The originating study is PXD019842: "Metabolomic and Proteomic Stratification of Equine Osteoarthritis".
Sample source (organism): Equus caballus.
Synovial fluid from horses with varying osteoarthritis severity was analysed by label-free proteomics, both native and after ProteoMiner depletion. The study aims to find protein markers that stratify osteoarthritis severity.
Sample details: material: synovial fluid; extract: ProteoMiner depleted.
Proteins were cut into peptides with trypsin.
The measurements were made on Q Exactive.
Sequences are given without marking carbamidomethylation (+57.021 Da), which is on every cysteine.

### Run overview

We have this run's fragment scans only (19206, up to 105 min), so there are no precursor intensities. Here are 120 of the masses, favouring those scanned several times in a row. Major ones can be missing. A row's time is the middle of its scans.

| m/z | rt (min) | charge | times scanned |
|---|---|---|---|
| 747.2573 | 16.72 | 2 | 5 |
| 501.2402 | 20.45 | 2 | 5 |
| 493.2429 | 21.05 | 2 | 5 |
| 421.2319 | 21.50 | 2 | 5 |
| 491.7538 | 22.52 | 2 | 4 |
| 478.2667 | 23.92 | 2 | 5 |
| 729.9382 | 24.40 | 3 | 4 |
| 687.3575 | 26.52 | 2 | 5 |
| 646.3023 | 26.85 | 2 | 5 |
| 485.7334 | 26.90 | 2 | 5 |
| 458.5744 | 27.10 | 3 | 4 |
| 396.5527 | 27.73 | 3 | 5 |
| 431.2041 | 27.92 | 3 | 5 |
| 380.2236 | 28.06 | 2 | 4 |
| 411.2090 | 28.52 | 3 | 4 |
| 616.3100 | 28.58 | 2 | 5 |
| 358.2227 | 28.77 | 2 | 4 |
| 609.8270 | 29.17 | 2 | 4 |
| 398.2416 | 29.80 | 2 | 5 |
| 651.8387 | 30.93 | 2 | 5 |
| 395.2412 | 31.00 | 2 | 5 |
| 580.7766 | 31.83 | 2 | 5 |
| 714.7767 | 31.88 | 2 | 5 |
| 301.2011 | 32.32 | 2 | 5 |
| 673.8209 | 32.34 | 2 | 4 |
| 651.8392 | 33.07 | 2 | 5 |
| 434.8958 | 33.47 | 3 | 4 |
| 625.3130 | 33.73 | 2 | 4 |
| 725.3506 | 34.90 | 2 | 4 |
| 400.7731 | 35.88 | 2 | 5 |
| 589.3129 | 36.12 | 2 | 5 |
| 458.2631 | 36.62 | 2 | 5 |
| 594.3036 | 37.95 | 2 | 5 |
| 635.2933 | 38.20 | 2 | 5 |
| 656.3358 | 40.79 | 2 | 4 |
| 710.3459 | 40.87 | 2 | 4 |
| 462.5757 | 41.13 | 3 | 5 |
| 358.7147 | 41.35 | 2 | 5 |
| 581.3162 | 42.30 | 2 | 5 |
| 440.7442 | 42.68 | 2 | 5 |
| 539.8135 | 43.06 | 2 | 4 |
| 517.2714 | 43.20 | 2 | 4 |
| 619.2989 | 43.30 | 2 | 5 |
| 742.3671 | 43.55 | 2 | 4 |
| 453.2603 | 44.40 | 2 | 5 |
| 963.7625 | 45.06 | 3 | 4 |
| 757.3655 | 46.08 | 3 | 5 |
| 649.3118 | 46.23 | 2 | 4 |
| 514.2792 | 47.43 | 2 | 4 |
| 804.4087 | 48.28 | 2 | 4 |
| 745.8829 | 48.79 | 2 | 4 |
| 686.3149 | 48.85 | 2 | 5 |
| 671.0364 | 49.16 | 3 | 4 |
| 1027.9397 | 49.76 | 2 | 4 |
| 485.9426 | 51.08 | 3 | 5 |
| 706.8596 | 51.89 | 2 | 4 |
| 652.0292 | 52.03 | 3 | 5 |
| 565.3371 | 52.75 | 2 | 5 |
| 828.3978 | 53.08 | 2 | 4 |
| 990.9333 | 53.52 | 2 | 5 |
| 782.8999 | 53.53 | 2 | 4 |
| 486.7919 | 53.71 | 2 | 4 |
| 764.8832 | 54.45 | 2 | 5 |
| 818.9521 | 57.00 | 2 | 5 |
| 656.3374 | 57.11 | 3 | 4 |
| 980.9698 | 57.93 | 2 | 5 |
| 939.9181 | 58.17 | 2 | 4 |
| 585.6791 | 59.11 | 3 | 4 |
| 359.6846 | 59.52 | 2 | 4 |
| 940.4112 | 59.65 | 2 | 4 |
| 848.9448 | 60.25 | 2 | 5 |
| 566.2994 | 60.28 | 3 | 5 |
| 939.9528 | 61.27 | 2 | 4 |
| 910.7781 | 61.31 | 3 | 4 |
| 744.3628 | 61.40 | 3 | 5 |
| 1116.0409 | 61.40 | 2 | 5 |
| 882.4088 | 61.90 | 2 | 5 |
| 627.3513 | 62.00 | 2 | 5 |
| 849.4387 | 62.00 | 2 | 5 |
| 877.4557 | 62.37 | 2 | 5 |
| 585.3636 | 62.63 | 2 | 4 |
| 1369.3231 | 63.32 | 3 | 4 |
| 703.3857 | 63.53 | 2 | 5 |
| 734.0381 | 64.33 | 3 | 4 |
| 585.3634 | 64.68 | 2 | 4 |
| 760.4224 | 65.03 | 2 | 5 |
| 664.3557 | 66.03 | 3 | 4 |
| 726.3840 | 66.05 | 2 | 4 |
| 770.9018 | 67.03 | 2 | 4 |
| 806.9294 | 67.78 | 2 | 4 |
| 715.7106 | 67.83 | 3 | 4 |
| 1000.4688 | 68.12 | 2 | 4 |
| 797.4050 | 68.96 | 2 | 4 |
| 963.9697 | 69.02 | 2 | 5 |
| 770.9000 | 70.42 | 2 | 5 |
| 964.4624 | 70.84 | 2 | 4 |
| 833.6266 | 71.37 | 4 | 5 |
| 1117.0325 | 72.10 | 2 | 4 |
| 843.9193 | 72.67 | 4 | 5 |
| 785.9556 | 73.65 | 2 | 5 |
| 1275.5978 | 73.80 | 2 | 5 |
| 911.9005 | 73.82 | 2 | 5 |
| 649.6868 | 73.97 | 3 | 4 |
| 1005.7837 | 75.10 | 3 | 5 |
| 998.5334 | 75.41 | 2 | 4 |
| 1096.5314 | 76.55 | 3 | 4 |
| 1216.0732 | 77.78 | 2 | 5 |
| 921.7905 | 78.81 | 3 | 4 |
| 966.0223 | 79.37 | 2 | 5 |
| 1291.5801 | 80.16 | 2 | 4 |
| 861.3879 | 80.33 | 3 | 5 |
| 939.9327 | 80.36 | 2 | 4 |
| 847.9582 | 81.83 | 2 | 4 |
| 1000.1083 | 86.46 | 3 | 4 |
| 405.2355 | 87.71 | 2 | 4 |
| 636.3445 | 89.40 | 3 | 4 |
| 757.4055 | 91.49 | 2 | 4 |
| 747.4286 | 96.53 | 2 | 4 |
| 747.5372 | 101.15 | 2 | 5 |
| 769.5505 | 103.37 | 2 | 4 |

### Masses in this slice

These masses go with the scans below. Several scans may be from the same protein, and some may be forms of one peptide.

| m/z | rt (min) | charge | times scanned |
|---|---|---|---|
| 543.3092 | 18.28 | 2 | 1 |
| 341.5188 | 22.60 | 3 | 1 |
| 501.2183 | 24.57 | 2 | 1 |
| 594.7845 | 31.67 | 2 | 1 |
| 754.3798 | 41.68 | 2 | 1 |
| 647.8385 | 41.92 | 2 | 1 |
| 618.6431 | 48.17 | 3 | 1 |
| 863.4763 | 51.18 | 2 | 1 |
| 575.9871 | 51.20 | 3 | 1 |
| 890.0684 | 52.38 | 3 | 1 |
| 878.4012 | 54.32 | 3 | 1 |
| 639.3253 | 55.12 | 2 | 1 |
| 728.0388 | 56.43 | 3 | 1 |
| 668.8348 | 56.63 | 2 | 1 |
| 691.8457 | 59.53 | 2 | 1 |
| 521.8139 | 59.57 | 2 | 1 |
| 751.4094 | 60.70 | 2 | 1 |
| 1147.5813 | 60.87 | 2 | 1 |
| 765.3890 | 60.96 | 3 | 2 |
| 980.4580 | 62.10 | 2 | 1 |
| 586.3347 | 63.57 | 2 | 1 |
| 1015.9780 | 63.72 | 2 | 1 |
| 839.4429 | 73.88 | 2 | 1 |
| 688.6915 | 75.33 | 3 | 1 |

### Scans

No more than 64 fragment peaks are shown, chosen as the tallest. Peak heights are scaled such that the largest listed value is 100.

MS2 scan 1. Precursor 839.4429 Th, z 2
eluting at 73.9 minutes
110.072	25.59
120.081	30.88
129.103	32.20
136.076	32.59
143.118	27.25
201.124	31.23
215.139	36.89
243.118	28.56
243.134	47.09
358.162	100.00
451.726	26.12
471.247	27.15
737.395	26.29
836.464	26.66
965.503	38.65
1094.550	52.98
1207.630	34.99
Leading candidate: IEDIIEEVTANYIR (99%)
From: IQ motif containing GTPase activating protein 2 (IQGAP2, F6V6L8)
Peak assignments: immonium Y (136.076), internal-VT (201.124), a2 (215.139), b2 (243.134), b3 (358.162), b4 (471.247), y6 (737.395), y7 (836.464), y8 (965.503), y9 (1094.550), y10 (1207.630)

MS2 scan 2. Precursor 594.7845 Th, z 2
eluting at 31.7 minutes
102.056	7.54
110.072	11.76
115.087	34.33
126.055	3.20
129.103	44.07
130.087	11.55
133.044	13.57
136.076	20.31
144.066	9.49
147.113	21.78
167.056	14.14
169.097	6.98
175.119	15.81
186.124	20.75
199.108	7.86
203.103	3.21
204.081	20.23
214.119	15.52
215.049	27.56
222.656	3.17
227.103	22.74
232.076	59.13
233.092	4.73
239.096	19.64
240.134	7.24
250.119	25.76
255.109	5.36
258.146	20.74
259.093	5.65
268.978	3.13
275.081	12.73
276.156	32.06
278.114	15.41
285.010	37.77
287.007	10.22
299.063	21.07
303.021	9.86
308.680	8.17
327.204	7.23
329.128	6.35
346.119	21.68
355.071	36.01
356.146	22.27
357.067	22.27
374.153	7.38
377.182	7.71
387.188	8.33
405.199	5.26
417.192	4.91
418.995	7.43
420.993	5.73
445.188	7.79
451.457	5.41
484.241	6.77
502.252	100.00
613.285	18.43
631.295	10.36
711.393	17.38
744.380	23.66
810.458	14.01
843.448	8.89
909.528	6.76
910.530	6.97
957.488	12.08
Leading candidate: ACNVLEPEEK (99%)
From: IQ motif containing GTPase activating protein 2 (IQGAP2, F6V6L8)
Peak assignments: immonium E (102.056), y1-H2O (129.103), y1-NH3 (130.087), immonium C(cam) (133.044), y1 (147.113), a2 (204.081), b2 (232.076), y2-H2O (258.146), y2 (276.156), internal-NVL (327.204), b3 (346.119), internal-EPE (356.146), internal-CNV (374.153), y3-H2O (387.188), y3 (405.199), a4 (417.192), b4 (445.188), y4-H2O (484.241), y4 (502.252), y5-H2O (613.285), y5 (631.295), y6 (744.380), y7 (843.448), y8 (957.488)

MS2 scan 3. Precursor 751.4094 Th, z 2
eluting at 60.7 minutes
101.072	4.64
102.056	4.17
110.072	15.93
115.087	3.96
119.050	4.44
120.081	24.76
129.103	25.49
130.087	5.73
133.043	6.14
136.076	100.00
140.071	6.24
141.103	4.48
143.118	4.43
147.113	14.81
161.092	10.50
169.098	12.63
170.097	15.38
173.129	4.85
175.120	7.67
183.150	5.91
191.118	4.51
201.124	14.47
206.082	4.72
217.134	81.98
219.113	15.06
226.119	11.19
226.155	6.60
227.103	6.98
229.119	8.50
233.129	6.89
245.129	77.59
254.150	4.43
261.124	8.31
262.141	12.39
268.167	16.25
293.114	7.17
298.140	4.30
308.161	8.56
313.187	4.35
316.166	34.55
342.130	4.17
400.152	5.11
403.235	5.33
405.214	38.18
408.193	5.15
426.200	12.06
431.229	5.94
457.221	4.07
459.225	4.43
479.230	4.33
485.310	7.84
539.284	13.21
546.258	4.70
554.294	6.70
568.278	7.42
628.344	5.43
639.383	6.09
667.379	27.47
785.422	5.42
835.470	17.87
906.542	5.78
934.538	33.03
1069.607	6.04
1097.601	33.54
Leading candidate: KPEAQLPAVYPFAA (99%)
From: IQ motif containing GTPase activating protein 2 (IQGAP2, F6V6L8)
Peak assignments: immonium Q (101.072), immonium E (102.056), immonium F (120.081), immonium Y (136.076), y2 (161.092), b2 (226.155), internal-PAV (268.167), internal-PEA (298.140), y3 (308.161), internal-AQL (313.187), internal-PFA (316.166), y4 (405.214), internal-YPF (408.193), internal-PEAQ (426.200), internal-PAVY (431.229), internal-YPFA (479.230), internal-PEAQL (539.284), b5 (554.294), y5 (568.278), a6 (639.383), b6 (667.379), b8 (835.470), a9 (906.542), b9 (934.538), a10 (1069.607), b10 (1097.601)

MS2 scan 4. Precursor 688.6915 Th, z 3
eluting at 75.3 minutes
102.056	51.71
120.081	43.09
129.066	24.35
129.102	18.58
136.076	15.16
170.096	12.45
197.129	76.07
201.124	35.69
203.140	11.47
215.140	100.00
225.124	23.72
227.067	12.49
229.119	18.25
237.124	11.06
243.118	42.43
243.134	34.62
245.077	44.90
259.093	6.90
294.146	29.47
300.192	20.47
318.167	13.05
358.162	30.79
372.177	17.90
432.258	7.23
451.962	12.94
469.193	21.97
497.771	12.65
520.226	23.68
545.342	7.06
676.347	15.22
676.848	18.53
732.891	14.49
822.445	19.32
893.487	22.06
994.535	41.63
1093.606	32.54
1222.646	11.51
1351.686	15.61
Leading candidate: EIEDIIEEVTANYIREK (99%)
From: IQ motif containing GTPase activating protein 2 (IQGAP2, F6V6L8)
Peak assignments: a1 (102.056), y1-H2O (129.102), immonium Y (136.076), internal-VT (201.124), a2 (215.140), b2-H2O (225.124), internal-ED-H2O (227.067), internal-DI (229.119), b2 (243.134), internal-ED (245.077), internal-EE (259.093), internal-IED (358.162), b3 (372.177), y3 (432.258), b4-H2O (469.193), y8++ (497.771), y4 (545.342), y11++ (676.347), y11++ isotope (676.848), y12++ (732.891), y6 (822.445), y7 (893.487), y8 (994.535), y9 (1093.606), y10 (1222.646), y11 (1351.686)

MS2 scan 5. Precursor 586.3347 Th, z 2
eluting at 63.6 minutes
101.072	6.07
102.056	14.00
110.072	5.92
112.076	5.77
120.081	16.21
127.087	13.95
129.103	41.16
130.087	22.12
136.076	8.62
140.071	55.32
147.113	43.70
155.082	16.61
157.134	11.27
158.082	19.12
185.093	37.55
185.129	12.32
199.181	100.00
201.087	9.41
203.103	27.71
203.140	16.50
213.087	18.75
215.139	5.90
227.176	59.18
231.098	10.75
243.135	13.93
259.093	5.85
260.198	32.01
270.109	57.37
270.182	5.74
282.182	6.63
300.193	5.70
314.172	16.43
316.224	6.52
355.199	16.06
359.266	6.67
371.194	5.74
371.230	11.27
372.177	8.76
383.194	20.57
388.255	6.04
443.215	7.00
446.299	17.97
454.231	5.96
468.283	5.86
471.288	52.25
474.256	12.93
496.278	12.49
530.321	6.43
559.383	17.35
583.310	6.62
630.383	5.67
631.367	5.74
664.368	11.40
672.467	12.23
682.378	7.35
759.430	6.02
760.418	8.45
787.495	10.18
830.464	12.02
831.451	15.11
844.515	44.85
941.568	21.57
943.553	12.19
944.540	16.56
Leading candidate: ETPGDILSVLK (99%)
From: IQ motif containing GTPase activating protein 2 (IQGAP2, F6V6L8)
Peak assignments: a1 (102.056), y1-H2O (129.103), y1-NH3 (130.087), y1 (147.113), a2 (203.103), b2-H2O (213.087), b2 (231.098), y2 (260.198), internal-PGD (270.109), internal-LSV-H2O (282.182), internal-LSV (300.193), y3 (359.266), internal-PGDI (383.194), y4 (446.299), y9++ (471.288), internal-PGDIL (496.278), y5 (559.383), internal-PGDILS (583.310), y6 (672.467), y7 (787.495), y8 (844.515), y9 (941.568)
Likely interfering peptide: ILLAELEQLK, 2+, precursor 585.36. Ions: b2 (227.176), y3 (388.255), y5 (630.383), y6 (759.430), y7 (830.464), y8 (943.553)

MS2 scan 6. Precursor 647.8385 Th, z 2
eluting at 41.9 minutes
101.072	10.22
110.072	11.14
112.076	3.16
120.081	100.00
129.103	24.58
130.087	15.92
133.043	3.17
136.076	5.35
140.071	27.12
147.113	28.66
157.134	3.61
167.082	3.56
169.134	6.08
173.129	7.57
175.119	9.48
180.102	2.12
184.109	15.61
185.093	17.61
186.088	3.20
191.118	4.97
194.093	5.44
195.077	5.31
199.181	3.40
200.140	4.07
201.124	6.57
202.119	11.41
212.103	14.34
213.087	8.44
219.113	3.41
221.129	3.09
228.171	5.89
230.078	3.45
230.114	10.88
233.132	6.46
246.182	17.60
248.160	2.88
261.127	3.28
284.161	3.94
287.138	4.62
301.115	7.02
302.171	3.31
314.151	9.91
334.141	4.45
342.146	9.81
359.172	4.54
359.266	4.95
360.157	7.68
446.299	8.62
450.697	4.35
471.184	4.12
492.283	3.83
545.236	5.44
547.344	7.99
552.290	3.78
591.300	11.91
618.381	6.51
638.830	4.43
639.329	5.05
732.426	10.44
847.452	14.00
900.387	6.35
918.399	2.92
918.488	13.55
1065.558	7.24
Leading candidate: QTFADNATSIVK (99%)
From: IQ motif containing GTPase activating protein 2 (IQGAP2, F6V6L8)
Peak assignments: a1 (101.072), immonium F (120.081), y1-H2O (129.103), y1-NH3 (130.087), y1 (147.113), internal-SI-CO (173.129), internal-NA (186.088), internal-FA-CO (191.118), internal-SI (201.124), a2 (202.119), b2-H2O (212.103), b2-NH3 (213.087), internal-FA (219.113), y2-H2O (228.171), internal-DN (230.078), b2 (230.114), y2 (246.182), internal-TSI-H2O (284.161), internal-NAT (287.138), internal-ADN (301.115), internal-TSI (302.171), internal-FAD (334.141), b3-H2O (359.172), y3 (359.266), b3-NH3 (360.157), y4 (446.299), b5-H2O (545.236), y5 (547.344), y6 (618.381), precursor-H2O++ (638.830), precursor-NH3++ (639.329), y7 (732.426), y8 (847.452), b9-H2O (918.399), y9 (918.488), y10 (1065.558)

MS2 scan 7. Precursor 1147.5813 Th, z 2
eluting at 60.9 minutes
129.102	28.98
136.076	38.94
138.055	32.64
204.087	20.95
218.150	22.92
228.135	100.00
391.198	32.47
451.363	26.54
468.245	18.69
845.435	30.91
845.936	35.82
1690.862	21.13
Leading candidate: INYVDPGLAQHYQDVLSYAK (90%)
From: IQ motif containing GTPase activating protein 2 (IQGAP2, F6V6L8)
Peak assignments: y1-H2O (129.102), immonium Y (136.076), y2 (218.150), b2 (228.135), b3 (391.198), y4 (468.245), y15++ (845.435), y15++ isotope (845.936)

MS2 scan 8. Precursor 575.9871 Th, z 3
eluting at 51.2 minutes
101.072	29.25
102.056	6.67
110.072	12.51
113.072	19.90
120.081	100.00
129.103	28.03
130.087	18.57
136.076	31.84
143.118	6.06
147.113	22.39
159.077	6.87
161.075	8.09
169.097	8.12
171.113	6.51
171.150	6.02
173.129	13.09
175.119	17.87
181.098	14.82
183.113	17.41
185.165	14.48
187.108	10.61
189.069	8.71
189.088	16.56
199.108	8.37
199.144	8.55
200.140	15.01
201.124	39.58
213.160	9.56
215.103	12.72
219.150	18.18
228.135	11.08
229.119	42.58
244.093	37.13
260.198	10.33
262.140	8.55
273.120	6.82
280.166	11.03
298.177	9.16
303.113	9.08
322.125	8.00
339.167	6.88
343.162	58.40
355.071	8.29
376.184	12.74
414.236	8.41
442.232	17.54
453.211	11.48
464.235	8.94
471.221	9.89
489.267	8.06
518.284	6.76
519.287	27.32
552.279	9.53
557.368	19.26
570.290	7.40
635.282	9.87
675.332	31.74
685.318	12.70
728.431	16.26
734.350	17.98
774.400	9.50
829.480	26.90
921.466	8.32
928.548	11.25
Leading candidate: VDQVQDIVTGNPTVIK (99%)
From: IQ motif containing GTPase activating protein 2 (IQGAP2, F6V6L8)
Peak assignments: immonium Q (101.072), y1-H2O (129.103), y1-NH3 (130.087), y1 (147.113), a2 (187.108), b2 (215.103), y2 (260.198), internal-TGN (273.120), internal-PTV-H2O (280.166), internal-PTV (298.177), b3 (343.162), a4 (414.236), b4 (442.232), internal-DQVQ (471.221), b5-H2O (552.279), y5 (557.368), b5 (570.290), b6 (685.318), y7 (728.431), y8 (829.480), y9 (928.548)
Likely interfering peptide: IDFVGELNDK, 2+, precursor 575.30. Ions: b2 (229.119), y2 (262.140), y3 (376.184), y4 (489.267), y6 (675.332), b7 (774.400), y8 (921.466)

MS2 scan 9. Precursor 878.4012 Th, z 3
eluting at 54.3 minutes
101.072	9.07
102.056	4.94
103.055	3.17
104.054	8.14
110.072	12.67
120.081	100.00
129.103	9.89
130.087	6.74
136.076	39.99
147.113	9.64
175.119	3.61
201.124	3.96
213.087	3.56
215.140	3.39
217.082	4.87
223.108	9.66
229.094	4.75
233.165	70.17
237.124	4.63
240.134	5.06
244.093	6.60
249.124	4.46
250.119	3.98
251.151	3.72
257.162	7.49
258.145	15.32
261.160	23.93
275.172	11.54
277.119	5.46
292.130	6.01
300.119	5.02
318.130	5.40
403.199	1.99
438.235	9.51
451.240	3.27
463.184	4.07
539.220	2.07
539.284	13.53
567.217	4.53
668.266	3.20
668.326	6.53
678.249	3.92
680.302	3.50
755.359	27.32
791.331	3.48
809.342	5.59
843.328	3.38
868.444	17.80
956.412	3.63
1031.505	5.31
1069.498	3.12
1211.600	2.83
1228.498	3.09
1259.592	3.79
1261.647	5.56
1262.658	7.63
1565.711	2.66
Leading candidate: LFEGENEHLSSMNNYLSETYQK (99%)
From: IQ motif containing GTPase activating protein 2 (IQGAP2, F6V6L8)
Peak assignments: immonium Q (101.072), immonium E (102.056), immonium M (104.054), immonium H (110.072), immonium F (120.081), y1-H2O (129.103), y1-NH3 (130.087), immonium Y (136.076), y1 (147.113), internal-LS (201.124), internal-SE (217.082), internal-NN (229.094), a2 (233.165), internal-EN (244.093), internal-FE-CO (249.124), internal-HL (251.151), y2-H2O (257.162), y2-NH3 (258.145), b2 (261.160), y2 (275.172), internal-FE (277.119), internal-YQ (292.130), internal-SET-H2O (300.119), internal-SET (318.130), y3 (438.235), internal-FEGE (463.184), y4 (539.284), y5 (668.326), y6 (755.359), y7 (868.444), b8 (956.412), y8 (1031.505), b9 (1069.498), y10 (1259.592)

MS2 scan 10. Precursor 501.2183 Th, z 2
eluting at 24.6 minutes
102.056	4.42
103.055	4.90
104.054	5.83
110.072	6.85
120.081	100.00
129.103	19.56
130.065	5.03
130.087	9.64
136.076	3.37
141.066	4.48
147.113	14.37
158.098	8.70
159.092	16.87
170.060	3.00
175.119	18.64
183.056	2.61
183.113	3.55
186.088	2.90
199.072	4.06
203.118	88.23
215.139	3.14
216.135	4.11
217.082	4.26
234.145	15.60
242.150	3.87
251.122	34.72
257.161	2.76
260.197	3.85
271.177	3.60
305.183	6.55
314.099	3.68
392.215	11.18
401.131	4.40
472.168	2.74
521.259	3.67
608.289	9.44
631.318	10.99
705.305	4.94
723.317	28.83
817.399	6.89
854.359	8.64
Leading candidate: FMDSESASK (99%)
From: IQ motif containing GTPase activating protein 2 (IQGAP2, F6V6L8)
Peak assignments: immonium E (102.056), immonium M (104.054), immonium F (120.081), y1-H2O (129.103), y1-NH3 (130.087), y1 (147.113), internal-SE-H2O (199.072), y2-H2O (216.135), internal-SE (217.082), y2 (234.145), a2 (251.122), y3 (305.183), y4 (392.215), y5 (521.259), y6 (608.289), y7-H2O (705.305), y7 (723.317), y8 (854.359)

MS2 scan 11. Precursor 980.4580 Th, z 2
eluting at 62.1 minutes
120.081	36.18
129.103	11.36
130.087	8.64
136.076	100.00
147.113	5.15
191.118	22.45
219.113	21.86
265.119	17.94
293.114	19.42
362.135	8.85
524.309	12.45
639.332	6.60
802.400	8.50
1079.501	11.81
Leading candidate: AFYEEQINYYDTYIK (90%)
From: IQ motif containing GTPase activating protein 2 (IQGAP2, F6V6L8)
Peak assignments: immonium F (120.081), y1-H2O (129.103), y1-NH3 (130.087), immonium Y (136.076), y1 (147.113), a2 (191.118), b2 (219.113), internal-TY (265.119), internal-YE (293.114), y4 (524.309), y5 (639.332), y6 (802.400), y8 (1079.501)

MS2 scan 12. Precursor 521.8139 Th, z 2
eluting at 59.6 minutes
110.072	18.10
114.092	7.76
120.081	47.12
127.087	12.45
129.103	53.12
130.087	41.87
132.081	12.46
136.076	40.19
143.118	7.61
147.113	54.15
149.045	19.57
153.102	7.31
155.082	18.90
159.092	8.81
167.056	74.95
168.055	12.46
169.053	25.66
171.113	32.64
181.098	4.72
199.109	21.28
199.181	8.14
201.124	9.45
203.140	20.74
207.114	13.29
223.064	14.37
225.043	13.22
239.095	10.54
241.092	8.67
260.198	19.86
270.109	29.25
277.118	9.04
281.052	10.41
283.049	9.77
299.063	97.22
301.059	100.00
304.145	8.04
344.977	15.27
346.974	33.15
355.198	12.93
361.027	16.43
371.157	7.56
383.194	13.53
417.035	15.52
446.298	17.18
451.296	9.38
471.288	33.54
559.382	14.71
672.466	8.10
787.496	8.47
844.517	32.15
Relative to scan 5, this peptide measures about 129.04 Da lighter. The peaks in common include that scan's y1, y2, y4, y5, y6, y7, y8 and y9++.
Leading candidate: TPGDILSVLK (99%)
From: IQ motif containing GTPase activating protein 2 (IQGAP2, F6V6L8)
Peak assignments: y1-H2O (129.103), y1-NH3 (130.087), y1 (147.113), a2 (171.113), b2-H2O (181.098), b2 (199.109), y2 (260.198), internal-PGD (270.109), b4 (371.157), internal-PGDI (383.194), y4 (446.298), y9++ (471.288), y5 (559.382), y6 (672.466), y7 (787.496), y8 (844.517)

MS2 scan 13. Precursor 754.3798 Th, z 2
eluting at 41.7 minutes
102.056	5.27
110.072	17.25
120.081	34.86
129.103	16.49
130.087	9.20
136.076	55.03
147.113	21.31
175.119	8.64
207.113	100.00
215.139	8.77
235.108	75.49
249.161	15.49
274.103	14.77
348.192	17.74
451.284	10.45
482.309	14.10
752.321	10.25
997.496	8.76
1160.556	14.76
Leading candidate: SFLYEQEEHVVK (90%)
From: IQ motif containing GTPase activating protein 2 (IQGAP2, F6V6L8)
Peak assignments: immonium E (102.056), immonium H (110.072), immonium F (120.081), y1-H2O (129.103), y1-NH3 (130.087), immonium Y (136.076), y1 (147.113), a2 (207.113), b2 (235.108), b3 (348.192), y4 (482.309), y8 (997.496), y9 (1160.556)

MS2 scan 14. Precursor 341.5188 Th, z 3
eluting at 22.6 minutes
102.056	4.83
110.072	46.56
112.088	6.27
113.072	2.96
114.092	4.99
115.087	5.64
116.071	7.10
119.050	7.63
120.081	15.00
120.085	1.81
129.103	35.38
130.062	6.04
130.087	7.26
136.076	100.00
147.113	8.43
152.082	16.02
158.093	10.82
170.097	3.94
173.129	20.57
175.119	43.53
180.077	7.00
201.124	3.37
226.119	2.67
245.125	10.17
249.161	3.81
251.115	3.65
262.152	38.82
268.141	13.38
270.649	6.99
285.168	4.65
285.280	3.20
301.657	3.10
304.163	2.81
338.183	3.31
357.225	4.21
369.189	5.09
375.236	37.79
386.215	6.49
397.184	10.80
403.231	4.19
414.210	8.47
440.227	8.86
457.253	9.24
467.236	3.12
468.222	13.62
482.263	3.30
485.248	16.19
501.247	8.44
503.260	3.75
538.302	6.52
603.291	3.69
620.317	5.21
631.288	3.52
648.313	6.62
Leading candidate: QREAYLSR (99%)
From: IQ motif containing GTPase activating protein 2 (IQGAP2, F6V6L8)
Peak assignments: immonium E (102.056), immonium R-NH3 (112.088), immonium Y (136.076), y1-NH3 (158.093), internal-LS-CO (173.129), y1 (175.119), internal-LS (201.124), y2-NH3 (245.125), y2 (262.152), b2-NH3 (268.141), b2 (285.168), y3-H2O (357.225), y3 (375.236), a3 (386.215), b3-NH3 (397.184), b3 (414.210), a4 (457.253), b4-H2O (467.236), b4-NH3 (468.222), b4 (485.248), y4 (538.302), a5 (620.317), b5-NH3 (631.288), b5 (648.313)

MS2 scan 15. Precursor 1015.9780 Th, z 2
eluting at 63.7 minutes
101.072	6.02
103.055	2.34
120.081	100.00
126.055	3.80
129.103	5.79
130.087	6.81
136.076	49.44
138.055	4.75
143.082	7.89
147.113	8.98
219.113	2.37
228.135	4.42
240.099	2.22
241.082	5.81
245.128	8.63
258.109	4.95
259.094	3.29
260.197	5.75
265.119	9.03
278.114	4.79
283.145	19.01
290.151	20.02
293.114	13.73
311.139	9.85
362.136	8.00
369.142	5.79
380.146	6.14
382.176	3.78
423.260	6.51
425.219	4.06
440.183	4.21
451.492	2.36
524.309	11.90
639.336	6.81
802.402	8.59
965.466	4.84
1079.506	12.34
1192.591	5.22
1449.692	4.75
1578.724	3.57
Compared with scan 11, the neutral mass is about 71.04 Da heavier. Shared peaks include scan 11's y1, y4, y5, y6 and y8. Shifted by that mass: that scan's b2 to 290.151 (b3 here).
Leading candidate: AAFYEEQINYYDTYIK (99%)
From: IQ motif containing GTPase activating protein 2 (IQGAP2, F6V6L8)
Peak assignments: immonium Q (101.072), immonium F (120.081), y1-H2O (129.103), y1-NH3 (130.087), immonium Y (136.076), b2 (143.082), y1 (147.113), internal-AF (219.113), internal-IN (228.135), internal-EQ-H2O (240.099), internal-EE-H2O (241.082), internal-EQ (258.109), internal-EE (259.094), y2 (260.197), internal-TY (265.119), internal-NY (278.114), internal-FY-CO (283.145), b3 (290.151), internal-YE (293.114), internal-FY (311.139), internal-YDT-H2O (362.136), internal-YDT (380.146), internal-AFY (382.176), y3 (423.260), internal-FYE (440.183), y4 (524.309), y5 (639.336), y6 (802.402), y7 (965.466), y8 (1079.506), y9 (1192.591), y11 (1449.692), y12 (1578.724)

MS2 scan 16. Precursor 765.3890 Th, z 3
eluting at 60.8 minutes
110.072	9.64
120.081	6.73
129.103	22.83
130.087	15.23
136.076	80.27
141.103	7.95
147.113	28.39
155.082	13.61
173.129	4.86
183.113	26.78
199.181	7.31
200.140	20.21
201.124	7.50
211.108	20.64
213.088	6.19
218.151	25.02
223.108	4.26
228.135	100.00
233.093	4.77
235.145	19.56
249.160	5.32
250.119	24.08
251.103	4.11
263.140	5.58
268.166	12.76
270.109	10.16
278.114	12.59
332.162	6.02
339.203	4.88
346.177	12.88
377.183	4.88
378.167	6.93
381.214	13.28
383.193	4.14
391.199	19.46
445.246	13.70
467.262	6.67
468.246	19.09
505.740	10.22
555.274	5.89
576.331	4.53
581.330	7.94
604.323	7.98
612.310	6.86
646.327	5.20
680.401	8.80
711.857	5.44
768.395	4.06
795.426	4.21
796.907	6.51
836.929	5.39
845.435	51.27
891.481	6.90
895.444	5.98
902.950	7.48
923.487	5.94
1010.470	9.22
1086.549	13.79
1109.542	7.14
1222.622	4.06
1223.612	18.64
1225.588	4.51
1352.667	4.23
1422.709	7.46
The same neutral mass as scan 7, in a different charge state and at about the same time. Recurring here: that scan's b2, b3, y2, y4 and y15++.
Leading candidate: INYVDPGLAQHYQDVLSYAK (99%)
From: IQ motif containing GTPase activating protein 2 (IQGAP2, F6V6L8)
Peak assignments: immonium H (110.072), y1-H2O (129.103), y1-NH3 (130.087), immonium Y (136.076), y1 (147.113), internal-PG (155.082), a2 (200.140), y2-NH3 (201.124), b2-NH3 (211.108), internal-DP (213.088), y2 (218.151), internal-SY-CO (223.108), b2 (228.135), internal-SY-H2O (233.093), internal-YV-CO (235.145), internal-NY-CO (250.119), internal-SY (251.103), internal-YV (263.140), internal-PGL (268.166), internal-DPG (270.109), internal-NY (278.114), internal-PGLA (339.203), internal-NYV (377.183), internal-YVD (378.167), y3 (381.214), internal-DPGL (383.193), b3 (391.199), internal-PGLAQ (467.262), y4 (468.246), y5 (581.330), internal-PGLAQH (604.323), y10++ (612.310), y6 (680.401), y12++ (711.857), y13++ (768.395), y7 (795.426), y14++ (796.907), y15-NH3++ (836.929), y15++ (845.435), y16++ (902.950), y8 (923.487), y9 (1086.549), y10 (1223.612), y12 (1422.709)

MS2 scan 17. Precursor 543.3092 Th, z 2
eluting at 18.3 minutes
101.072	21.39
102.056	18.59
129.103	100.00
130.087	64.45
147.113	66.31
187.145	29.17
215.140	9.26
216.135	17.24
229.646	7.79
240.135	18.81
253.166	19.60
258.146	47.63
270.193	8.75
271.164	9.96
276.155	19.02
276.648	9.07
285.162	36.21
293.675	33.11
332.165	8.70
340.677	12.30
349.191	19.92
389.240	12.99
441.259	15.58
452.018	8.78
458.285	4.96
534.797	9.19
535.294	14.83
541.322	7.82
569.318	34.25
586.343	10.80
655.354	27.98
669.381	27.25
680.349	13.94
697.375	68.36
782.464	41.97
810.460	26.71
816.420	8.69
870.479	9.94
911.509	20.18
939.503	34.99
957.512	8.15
Leading candidate: IRGNQQLEK (99%)
From: IQ motif containing GTPase activating protein 2 (IQGAP2, F6V6L8)
Peak assignments: immonium Q (101.072), immonium E (102.056), y1-H2O (129.103), y1-NH3 (130.087), y1 (147.113), b2-NH3 (253.166), y2-H2O (258.146), b2 (270.193), y2 (276.155), b5-NH3++ (276.648), b5++ (285.162), b6-NH3++ (340.677), b6++ (349.191), y3 (389.240), b4 (441.259), precursor-NH3++ (534.797), a5 (541.322), b5 (569.318), a6 (669.381), b6-NH3 (680.349), b6 (697.375), a7 (782.464), b7 (810.460), y7 (816.420), a8 (911.509), b8 (939.503)

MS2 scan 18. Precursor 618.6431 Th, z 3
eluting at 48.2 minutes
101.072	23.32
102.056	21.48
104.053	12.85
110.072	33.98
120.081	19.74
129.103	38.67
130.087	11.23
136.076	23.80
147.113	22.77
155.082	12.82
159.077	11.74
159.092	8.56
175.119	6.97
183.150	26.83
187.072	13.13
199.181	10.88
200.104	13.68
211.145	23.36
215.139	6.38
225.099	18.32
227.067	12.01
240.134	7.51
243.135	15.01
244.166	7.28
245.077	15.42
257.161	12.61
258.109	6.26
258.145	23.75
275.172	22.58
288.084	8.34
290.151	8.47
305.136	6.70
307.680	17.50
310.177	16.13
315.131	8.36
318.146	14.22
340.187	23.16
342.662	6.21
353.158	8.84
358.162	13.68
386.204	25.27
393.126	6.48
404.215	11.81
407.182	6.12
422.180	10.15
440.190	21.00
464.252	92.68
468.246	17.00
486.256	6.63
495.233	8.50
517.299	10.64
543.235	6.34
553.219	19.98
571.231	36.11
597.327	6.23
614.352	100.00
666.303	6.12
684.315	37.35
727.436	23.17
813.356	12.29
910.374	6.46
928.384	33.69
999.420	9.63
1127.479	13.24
Leading candidate: HSQSMLEDAQLPLEQK (99%)
From: IQ motif containing GTPase activating protein 2 (IQGAP2, F6V6L8)
Peak assignments: immonium Q (101.072), immonium E (102.056), immonium M (104.053), immonium H (110.072), y1-H2O (129.103), y1-NH3 (130.087), y1 (147.113), internal-DA-CO (159.077), internal-LP-CO (183.150), internal-DA (187.072), internal-AQ (200.104), internal-LP (211.145), internal-LE-CO (215.139), b2 (225.099), internal-ED-H2O (227.067), internal-LE (243.135), internal-ED (245.077), y2-H2O (257.161), internal-EQ (258.109), y2-NH3 (258.145), y2 (275.172), y5++ (307.680), internal-DAQ (315.131), internal-PLE (340.187), b6++ (342.662), b3 (353.158), internal-LED (358.162), y3-H2O (386.204), y3 (404.215), b7++ (407.182), b4-H2O (422.180), b4 (440.190), internal-PLEQ (468.246), y4 (517.299), a5 (543.235), b5-H2O (553.219), b5 (571.231), y5-NH3 (597.327), y5 (614.352), b6-H2O (666.303), b6 (684.315), y6 (727.436), b7 (813.356), b8-H2O (910.374), b8 (928.384), b9 (999.420), b10 (1127.479)

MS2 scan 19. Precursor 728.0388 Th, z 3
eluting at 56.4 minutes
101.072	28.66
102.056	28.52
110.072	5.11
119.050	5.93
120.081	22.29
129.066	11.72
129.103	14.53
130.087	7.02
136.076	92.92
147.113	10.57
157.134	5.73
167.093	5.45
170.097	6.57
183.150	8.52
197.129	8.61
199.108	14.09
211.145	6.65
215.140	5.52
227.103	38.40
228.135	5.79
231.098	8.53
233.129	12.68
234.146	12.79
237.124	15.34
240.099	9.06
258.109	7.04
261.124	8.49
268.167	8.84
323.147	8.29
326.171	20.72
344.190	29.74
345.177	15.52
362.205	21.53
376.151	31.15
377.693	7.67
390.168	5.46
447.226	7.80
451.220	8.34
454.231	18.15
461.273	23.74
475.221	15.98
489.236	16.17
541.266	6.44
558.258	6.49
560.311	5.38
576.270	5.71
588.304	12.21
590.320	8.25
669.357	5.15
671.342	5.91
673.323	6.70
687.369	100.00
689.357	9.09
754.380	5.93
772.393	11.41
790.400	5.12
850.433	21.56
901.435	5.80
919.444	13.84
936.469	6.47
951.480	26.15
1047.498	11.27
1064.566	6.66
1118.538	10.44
Leading candidate: LPYDVTTEQALTYPEVQSK (98%)
From: IQ motif containing GTPase activating protein 2 (IQGAP2, F6V6L8)
Peak assignments: immonium Q (101.072), immonium E (102.056), y1-H2O (129.103), y1-NH3 (130.087), immonium Y (136.076), y1 (147.113), a2 (183.150), internal-LT-H2O (197.129), internal-PE-CO (199.108), b2 (211.145), internal-LT (215.140), internal-PE (227.103), internal-VQ (228.135), internal-TE (231.098), internal-PY-CO (233.129), y2 (234.146), internal-EQ-H2O (240.099), internal-EQ (258.109), internal-PY (261.124), internal-PEV (326.171), y6++ (344.190), y3-NH3 (345.177), y3 (362.205), internal-PYD (376.151), internal-YPE (390.168), internal-PEVQ (454.231), y4 (461.273), internal-PYDV (475.221), b4 (489.236), internal-PEVQS (541.266), a5 (560.311), internal-PYDVT (576.270), b5 (588.304), y5 (590.320), y6-H2O (669.357), b6-H2O (671.342), y6 (687.369), b6 (689.357), b7-H2O (772.393), b7 (790.400), y7 (850.433), b8-H2O (901.435), b8 (919.444), y8 (951.480), b9 (1047.498), y9 (1064.566), b10 (1118.538)

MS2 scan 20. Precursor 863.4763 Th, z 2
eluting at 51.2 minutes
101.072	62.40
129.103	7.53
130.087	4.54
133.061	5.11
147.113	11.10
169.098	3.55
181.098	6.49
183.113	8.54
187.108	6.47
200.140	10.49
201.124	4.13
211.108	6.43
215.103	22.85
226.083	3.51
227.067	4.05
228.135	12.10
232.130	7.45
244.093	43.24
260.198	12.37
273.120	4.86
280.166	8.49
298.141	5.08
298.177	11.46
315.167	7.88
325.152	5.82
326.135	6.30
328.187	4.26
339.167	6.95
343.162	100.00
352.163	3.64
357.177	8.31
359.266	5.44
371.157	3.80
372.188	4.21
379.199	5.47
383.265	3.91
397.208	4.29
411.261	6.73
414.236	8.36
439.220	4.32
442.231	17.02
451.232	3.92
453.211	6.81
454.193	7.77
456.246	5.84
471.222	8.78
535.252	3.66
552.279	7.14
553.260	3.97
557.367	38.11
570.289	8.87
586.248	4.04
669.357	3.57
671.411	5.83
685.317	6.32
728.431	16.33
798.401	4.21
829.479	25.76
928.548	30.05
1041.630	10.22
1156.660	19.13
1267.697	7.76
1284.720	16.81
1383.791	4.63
The same neutral mass as scan 8, at another charge and at about the same time. The peaks in common include that scan's b5, b6, y1, y2, y5, y7, y8 and y9.
Leading candidate: VDQVQDIVTGNPTVIK (99%)
From: IQ motif containing GTPase activating protein 2 (IQGAP2, F6V6L8)
Peak assignments: immonium Q (101.072), y1-H2O (129.103), y1-NH3 (130.087), y1 (147.113), internal-VT-H2O (183.113), a2 (187.108), internal-QV-CO (200.140), internal-VT (201.124), b2 (215.103), internal-QV (228.135), internal-DQ (244.093), y2 (260.198), internal-TGN (273.120), internal-PTV-H2O (280.166), internal-PTV (298.177), a3 (315.167), b3-H2O (325.152), b3-NH3 (326.135), internal-DIV (328.187), b3 (343.162), internal-QDI (357.177), y3 (359.266), internal-VTGN (372.188), internal-PTVI (411.261), a4 (414.236), b4 (442.231), internal-VQDI (456.246), internal-DQVQ (471.222), b5-H2O (552.279), b5-NH3 (553.260), y5 (557.367), b5 (570.289), y6 (671.411), b6 (685.317), y7 (728.431), b7 (798.401), y8 (829.479), y9 (928.548), y10 (1041.630), y11 (1156.660), y12-NH3 (1267.697), y12 (1284.720), y13 (1383.791)

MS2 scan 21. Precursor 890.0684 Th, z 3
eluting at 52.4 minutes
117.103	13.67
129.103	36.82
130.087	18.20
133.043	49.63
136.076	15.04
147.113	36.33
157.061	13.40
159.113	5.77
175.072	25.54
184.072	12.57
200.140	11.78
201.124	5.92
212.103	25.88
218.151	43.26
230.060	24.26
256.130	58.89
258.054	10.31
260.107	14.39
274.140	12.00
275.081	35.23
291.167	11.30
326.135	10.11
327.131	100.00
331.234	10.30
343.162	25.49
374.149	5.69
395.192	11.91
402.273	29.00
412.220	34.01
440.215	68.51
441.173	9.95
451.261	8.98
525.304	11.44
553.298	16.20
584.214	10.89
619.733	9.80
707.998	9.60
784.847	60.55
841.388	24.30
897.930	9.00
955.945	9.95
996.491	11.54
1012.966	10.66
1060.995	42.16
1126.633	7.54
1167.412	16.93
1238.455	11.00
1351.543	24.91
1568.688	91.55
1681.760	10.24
Leading candidate: SSVCNPNDIIPECADRCYDALAK (99%)
From: IQ motif containing GTPase activating protein 2 (IQGAP2, F6V6L8)
Peak assignments: y1-H2O (129.103), y1-NH3 (130.087), immonium C(cam) (133.043), immonium Y (136.076), y1 (147.113), b2-H2O (157.061), b2 (175.072), y2-H2O (200.140), y2-NH3 (201.124), internal-NP (212.103), y2 (218.151), b3-H2O (256.130), internal-VC (260.107), b3 (274.140), internal-CN (275.081), internal-PND (327.131), y3 (331.234), internal-NDI (343.162), internal-VCN (374.149), y4 (402.273), internal-PNDI (440.215), internal-NPND (441.173), internal-PNDII (553.298), y13++ (784.847), y14++ (841.388), y15++ (897.930), y8 (996.491), y18++ (1060.995), y13 (1568.688), y14 (1681.760)

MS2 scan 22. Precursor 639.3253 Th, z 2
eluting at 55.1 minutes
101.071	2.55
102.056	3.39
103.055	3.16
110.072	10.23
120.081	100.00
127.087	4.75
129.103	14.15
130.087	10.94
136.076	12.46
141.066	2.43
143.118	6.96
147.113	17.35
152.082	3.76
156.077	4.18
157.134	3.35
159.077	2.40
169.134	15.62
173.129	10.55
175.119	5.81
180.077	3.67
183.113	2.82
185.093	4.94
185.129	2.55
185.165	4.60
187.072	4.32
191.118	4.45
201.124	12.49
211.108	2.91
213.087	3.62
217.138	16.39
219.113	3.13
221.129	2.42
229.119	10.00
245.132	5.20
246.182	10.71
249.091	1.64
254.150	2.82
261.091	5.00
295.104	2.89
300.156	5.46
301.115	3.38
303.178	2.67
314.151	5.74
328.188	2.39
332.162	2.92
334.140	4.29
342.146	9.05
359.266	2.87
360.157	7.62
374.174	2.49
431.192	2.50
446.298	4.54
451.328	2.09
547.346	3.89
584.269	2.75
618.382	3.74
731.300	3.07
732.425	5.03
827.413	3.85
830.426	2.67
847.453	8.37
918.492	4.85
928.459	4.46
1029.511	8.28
Relative to scan 6, this peptide measures about 17.03 Da lighter. Recurring here: that scan's y2, y3, y4, y5, y6, y7, y8 and y9. Shifted by that mass: scan 6's b2 to 213.087.
Leading candidate: [-17.0265]-QTFADNATSIVK (99%)
From: IQ motif containing GTPase activating protein 2 (IQGAP2, F6V6L8)
Peak assignments: immonium Q (101.071), immonium F (120.081), y1-H2O (129.103), y1-NH3 (130.087), y1 (147.113), internal-AD-CO (159.077), internal-SI-CO (173.129), internal-SI-H2O (183.113), a2 (185.093), internal-AD (187.072), internal-FA-CO (191.118), internal-SI (201.124), b2 (213.087), internal-FA (219.113), y2 (246.182), internal-ADN (301.115), a3 (332.162), internal-FAD (334.140), b3-H2O (342.146), y3 (359.266), b3 (360.157), b4 (431.192), y4 (446.298), y5 (547.346), y6 (618.382), b7 (731.300), y7 (732.425), y8-NH3 (830.426), y8 (847.453), y9 (918.492)

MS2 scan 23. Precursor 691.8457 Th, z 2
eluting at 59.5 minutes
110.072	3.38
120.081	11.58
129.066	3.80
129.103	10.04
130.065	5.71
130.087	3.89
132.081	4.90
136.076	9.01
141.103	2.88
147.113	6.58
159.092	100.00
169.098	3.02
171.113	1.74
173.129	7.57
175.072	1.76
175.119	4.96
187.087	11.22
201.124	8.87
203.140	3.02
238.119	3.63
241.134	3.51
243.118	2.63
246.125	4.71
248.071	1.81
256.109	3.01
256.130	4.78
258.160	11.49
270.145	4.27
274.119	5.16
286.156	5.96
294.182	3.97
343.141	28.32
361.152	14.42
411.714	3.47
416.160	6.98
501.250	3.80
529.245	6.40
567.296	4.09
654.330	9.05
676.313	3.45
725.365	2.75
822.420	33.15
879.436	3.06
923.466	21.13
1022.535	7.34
Leading candidate: SSWVTPASCLFK (99%)
From: IQ motif containing GTPase activating protein 2 (IQGAP2, F6V6L8)
Peak assignments: immonium F (120.081), y1-H2O (129.103), y1-NH3 (130.087), internal-PA-CO (141.103), y1 (147.113), immonium W (159.092), internal-PA (169.098), internal-VT-CO (173.129), b2 (175.072), internal-VT (201.124), internal-PAS-H2O (238.119), internal-SW-CO (246.125), internal-SC (248.071), internal-SW-H2O (256.109), internal-PAS (256.130), internal-WV-CO (258.160), internal-TPA (270.145), internal-SW (274.119), internal-WV (286.156), y2 (294.182), b3-H2O (343.141), b3 (361.152), y7++ (411.714), internal-PASC (416.160), internal-PASCL (529.245), y4 (567.296), y5 (654.330), internal-PASCLF (676.313), y6 (725.365), y7 (822.420), y8 (923.466), y9 (1022.535)

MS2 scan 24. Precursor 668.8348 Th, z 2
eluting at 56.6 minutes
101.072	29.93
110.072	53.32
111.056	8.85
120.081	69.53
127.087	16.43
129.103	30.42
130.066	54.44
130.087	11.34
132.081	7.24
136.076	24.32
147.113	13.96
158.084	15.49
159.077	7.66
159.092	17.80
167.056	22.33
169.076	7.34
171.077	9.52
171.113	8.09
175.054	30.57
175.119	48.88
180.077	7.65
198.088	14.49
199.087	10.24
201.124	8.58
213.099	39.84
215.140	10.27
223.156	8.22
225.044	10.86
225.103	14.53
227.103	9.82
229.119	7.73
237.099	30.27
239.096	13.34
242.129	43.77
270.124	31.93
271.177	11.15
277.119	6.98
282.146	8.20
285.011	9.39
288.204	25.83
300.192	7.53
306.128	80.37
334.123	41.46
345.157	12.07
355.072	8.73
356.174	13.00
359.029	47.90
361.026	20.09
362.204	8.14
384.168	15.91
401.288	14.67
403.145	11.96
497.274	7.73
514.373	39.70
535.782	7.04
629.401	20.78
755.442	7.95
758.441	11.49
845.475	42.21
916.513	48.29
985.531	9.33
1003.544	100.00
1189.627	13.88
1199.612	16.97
Leading candidate: M[+15.9949]WSASEDLLLR (99%)
From: IQ motif containing GTPase activating protein 2 (IQGAP2, F6V6L8)
Peak assignments: immonium W (159.092), y1 (175.119), b2-CH4SO (270.124), y2-NH3 (271.177), y2 (288.204), a2 (306.128), b2 (334.123), internal-WSA (345.157), y3 (401.288), b3-H2O (403.145), y4 (514.373), y5 (629.401), y6 (758.441), y7 (845.475), y8 (916.513), y9-H2O (985.531), y9 (1003.544), y10 (1189.627)

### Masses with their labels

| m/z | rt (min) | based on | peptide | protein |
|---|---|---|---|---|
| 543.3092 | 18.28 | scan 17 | IRGNQQLEK | IQGAP2 |
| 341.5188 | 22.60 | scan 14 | QREAYLSR | IQGAP2 |
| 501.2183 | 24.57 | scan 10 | FMDSESASK | IQGAP2 |
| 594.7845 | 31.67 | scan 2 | ACNVLEPEEK | IQGAP2 |
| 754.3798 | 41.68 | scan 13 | SFLYEQEEHVVK | IQGAP2 |
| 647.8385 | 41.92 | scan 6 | QTFADNATSIVK | IQGAP2 |
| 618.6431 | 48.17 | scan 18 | HSQSMLEDAQLPLEQK | IQGAP2 |
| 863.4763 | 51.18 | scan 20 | VDQVQDIVTGNPTVIK | IQGAP2 |
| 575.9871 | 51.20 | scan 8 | VDQVQDIVTGNPTVIK | IQGAP2 |
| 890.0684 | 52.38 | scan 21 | SSVCNPNDIIPECADRCYDALAK | IQGAP2 |
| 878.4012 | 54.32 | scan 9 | LFEGENEHLSSMNNYLSETYQK | IQGAP2 |
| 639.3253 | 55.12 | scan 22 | [-17.0265]-QTFADNATSIVK | IQGAP2 |
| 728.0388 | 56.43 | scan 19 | LPYDVTTEQALTYPEVQSK | IQGAP2 |
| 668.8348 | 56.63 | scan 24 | M[+15.9949]WSASEDLLLR | IQGAP2 |
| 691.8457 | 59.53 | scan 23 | SSWVTPASCLFK | IQGAP2 |
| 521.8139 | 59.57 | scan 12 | TPGDILSVLK | IQGAP2 |
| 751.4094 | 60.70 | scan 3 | KPEAQLPAVYPFAA | IQGAP2 |
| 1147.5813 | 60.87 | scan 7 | INYVDPGLAQHYQDVLSYAK | IQGAP2 |
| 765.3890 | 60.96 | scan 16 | INYVDPGLAQHYQDVLSYAK | IQGAP2 |
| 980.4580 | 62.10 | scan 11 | AFYEEQINYYDTYIK | IQGAP2 |
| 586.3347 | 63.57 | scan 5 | ETPGDILSVLK | IQGAP2 |
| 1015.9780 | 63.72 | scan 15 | AAFYEEQINYYDTYIK | IQGAP2 |
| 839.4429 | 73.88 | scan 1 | IEDIIEEVTANYIR | IQGAP2 |
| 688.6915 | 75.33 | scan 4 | EIEDIIEEVTANYIREK | IQGAP2 |

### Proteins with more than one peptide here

- Scans 1, 2, 3, 4, 5, 6, 7, 8, 9, 10, 11, 12, 13, 14, 15, 16, 17, 18, 19, 20, 21, 22, 23 and 24: 21 peptides of IQ motif containing GTPase activating protein 2 (IQGAP2, F6V6L8). These scans cover residues 326-339, 481-500, 504-512, 550-583, 619-630, 638-665, 684-695, 705-712, 714-725, 814-822, 950-965, 1024-1042, 1152-1173, 1181-1190, 1354-1369 and 1431-1446 of its 1574 residues.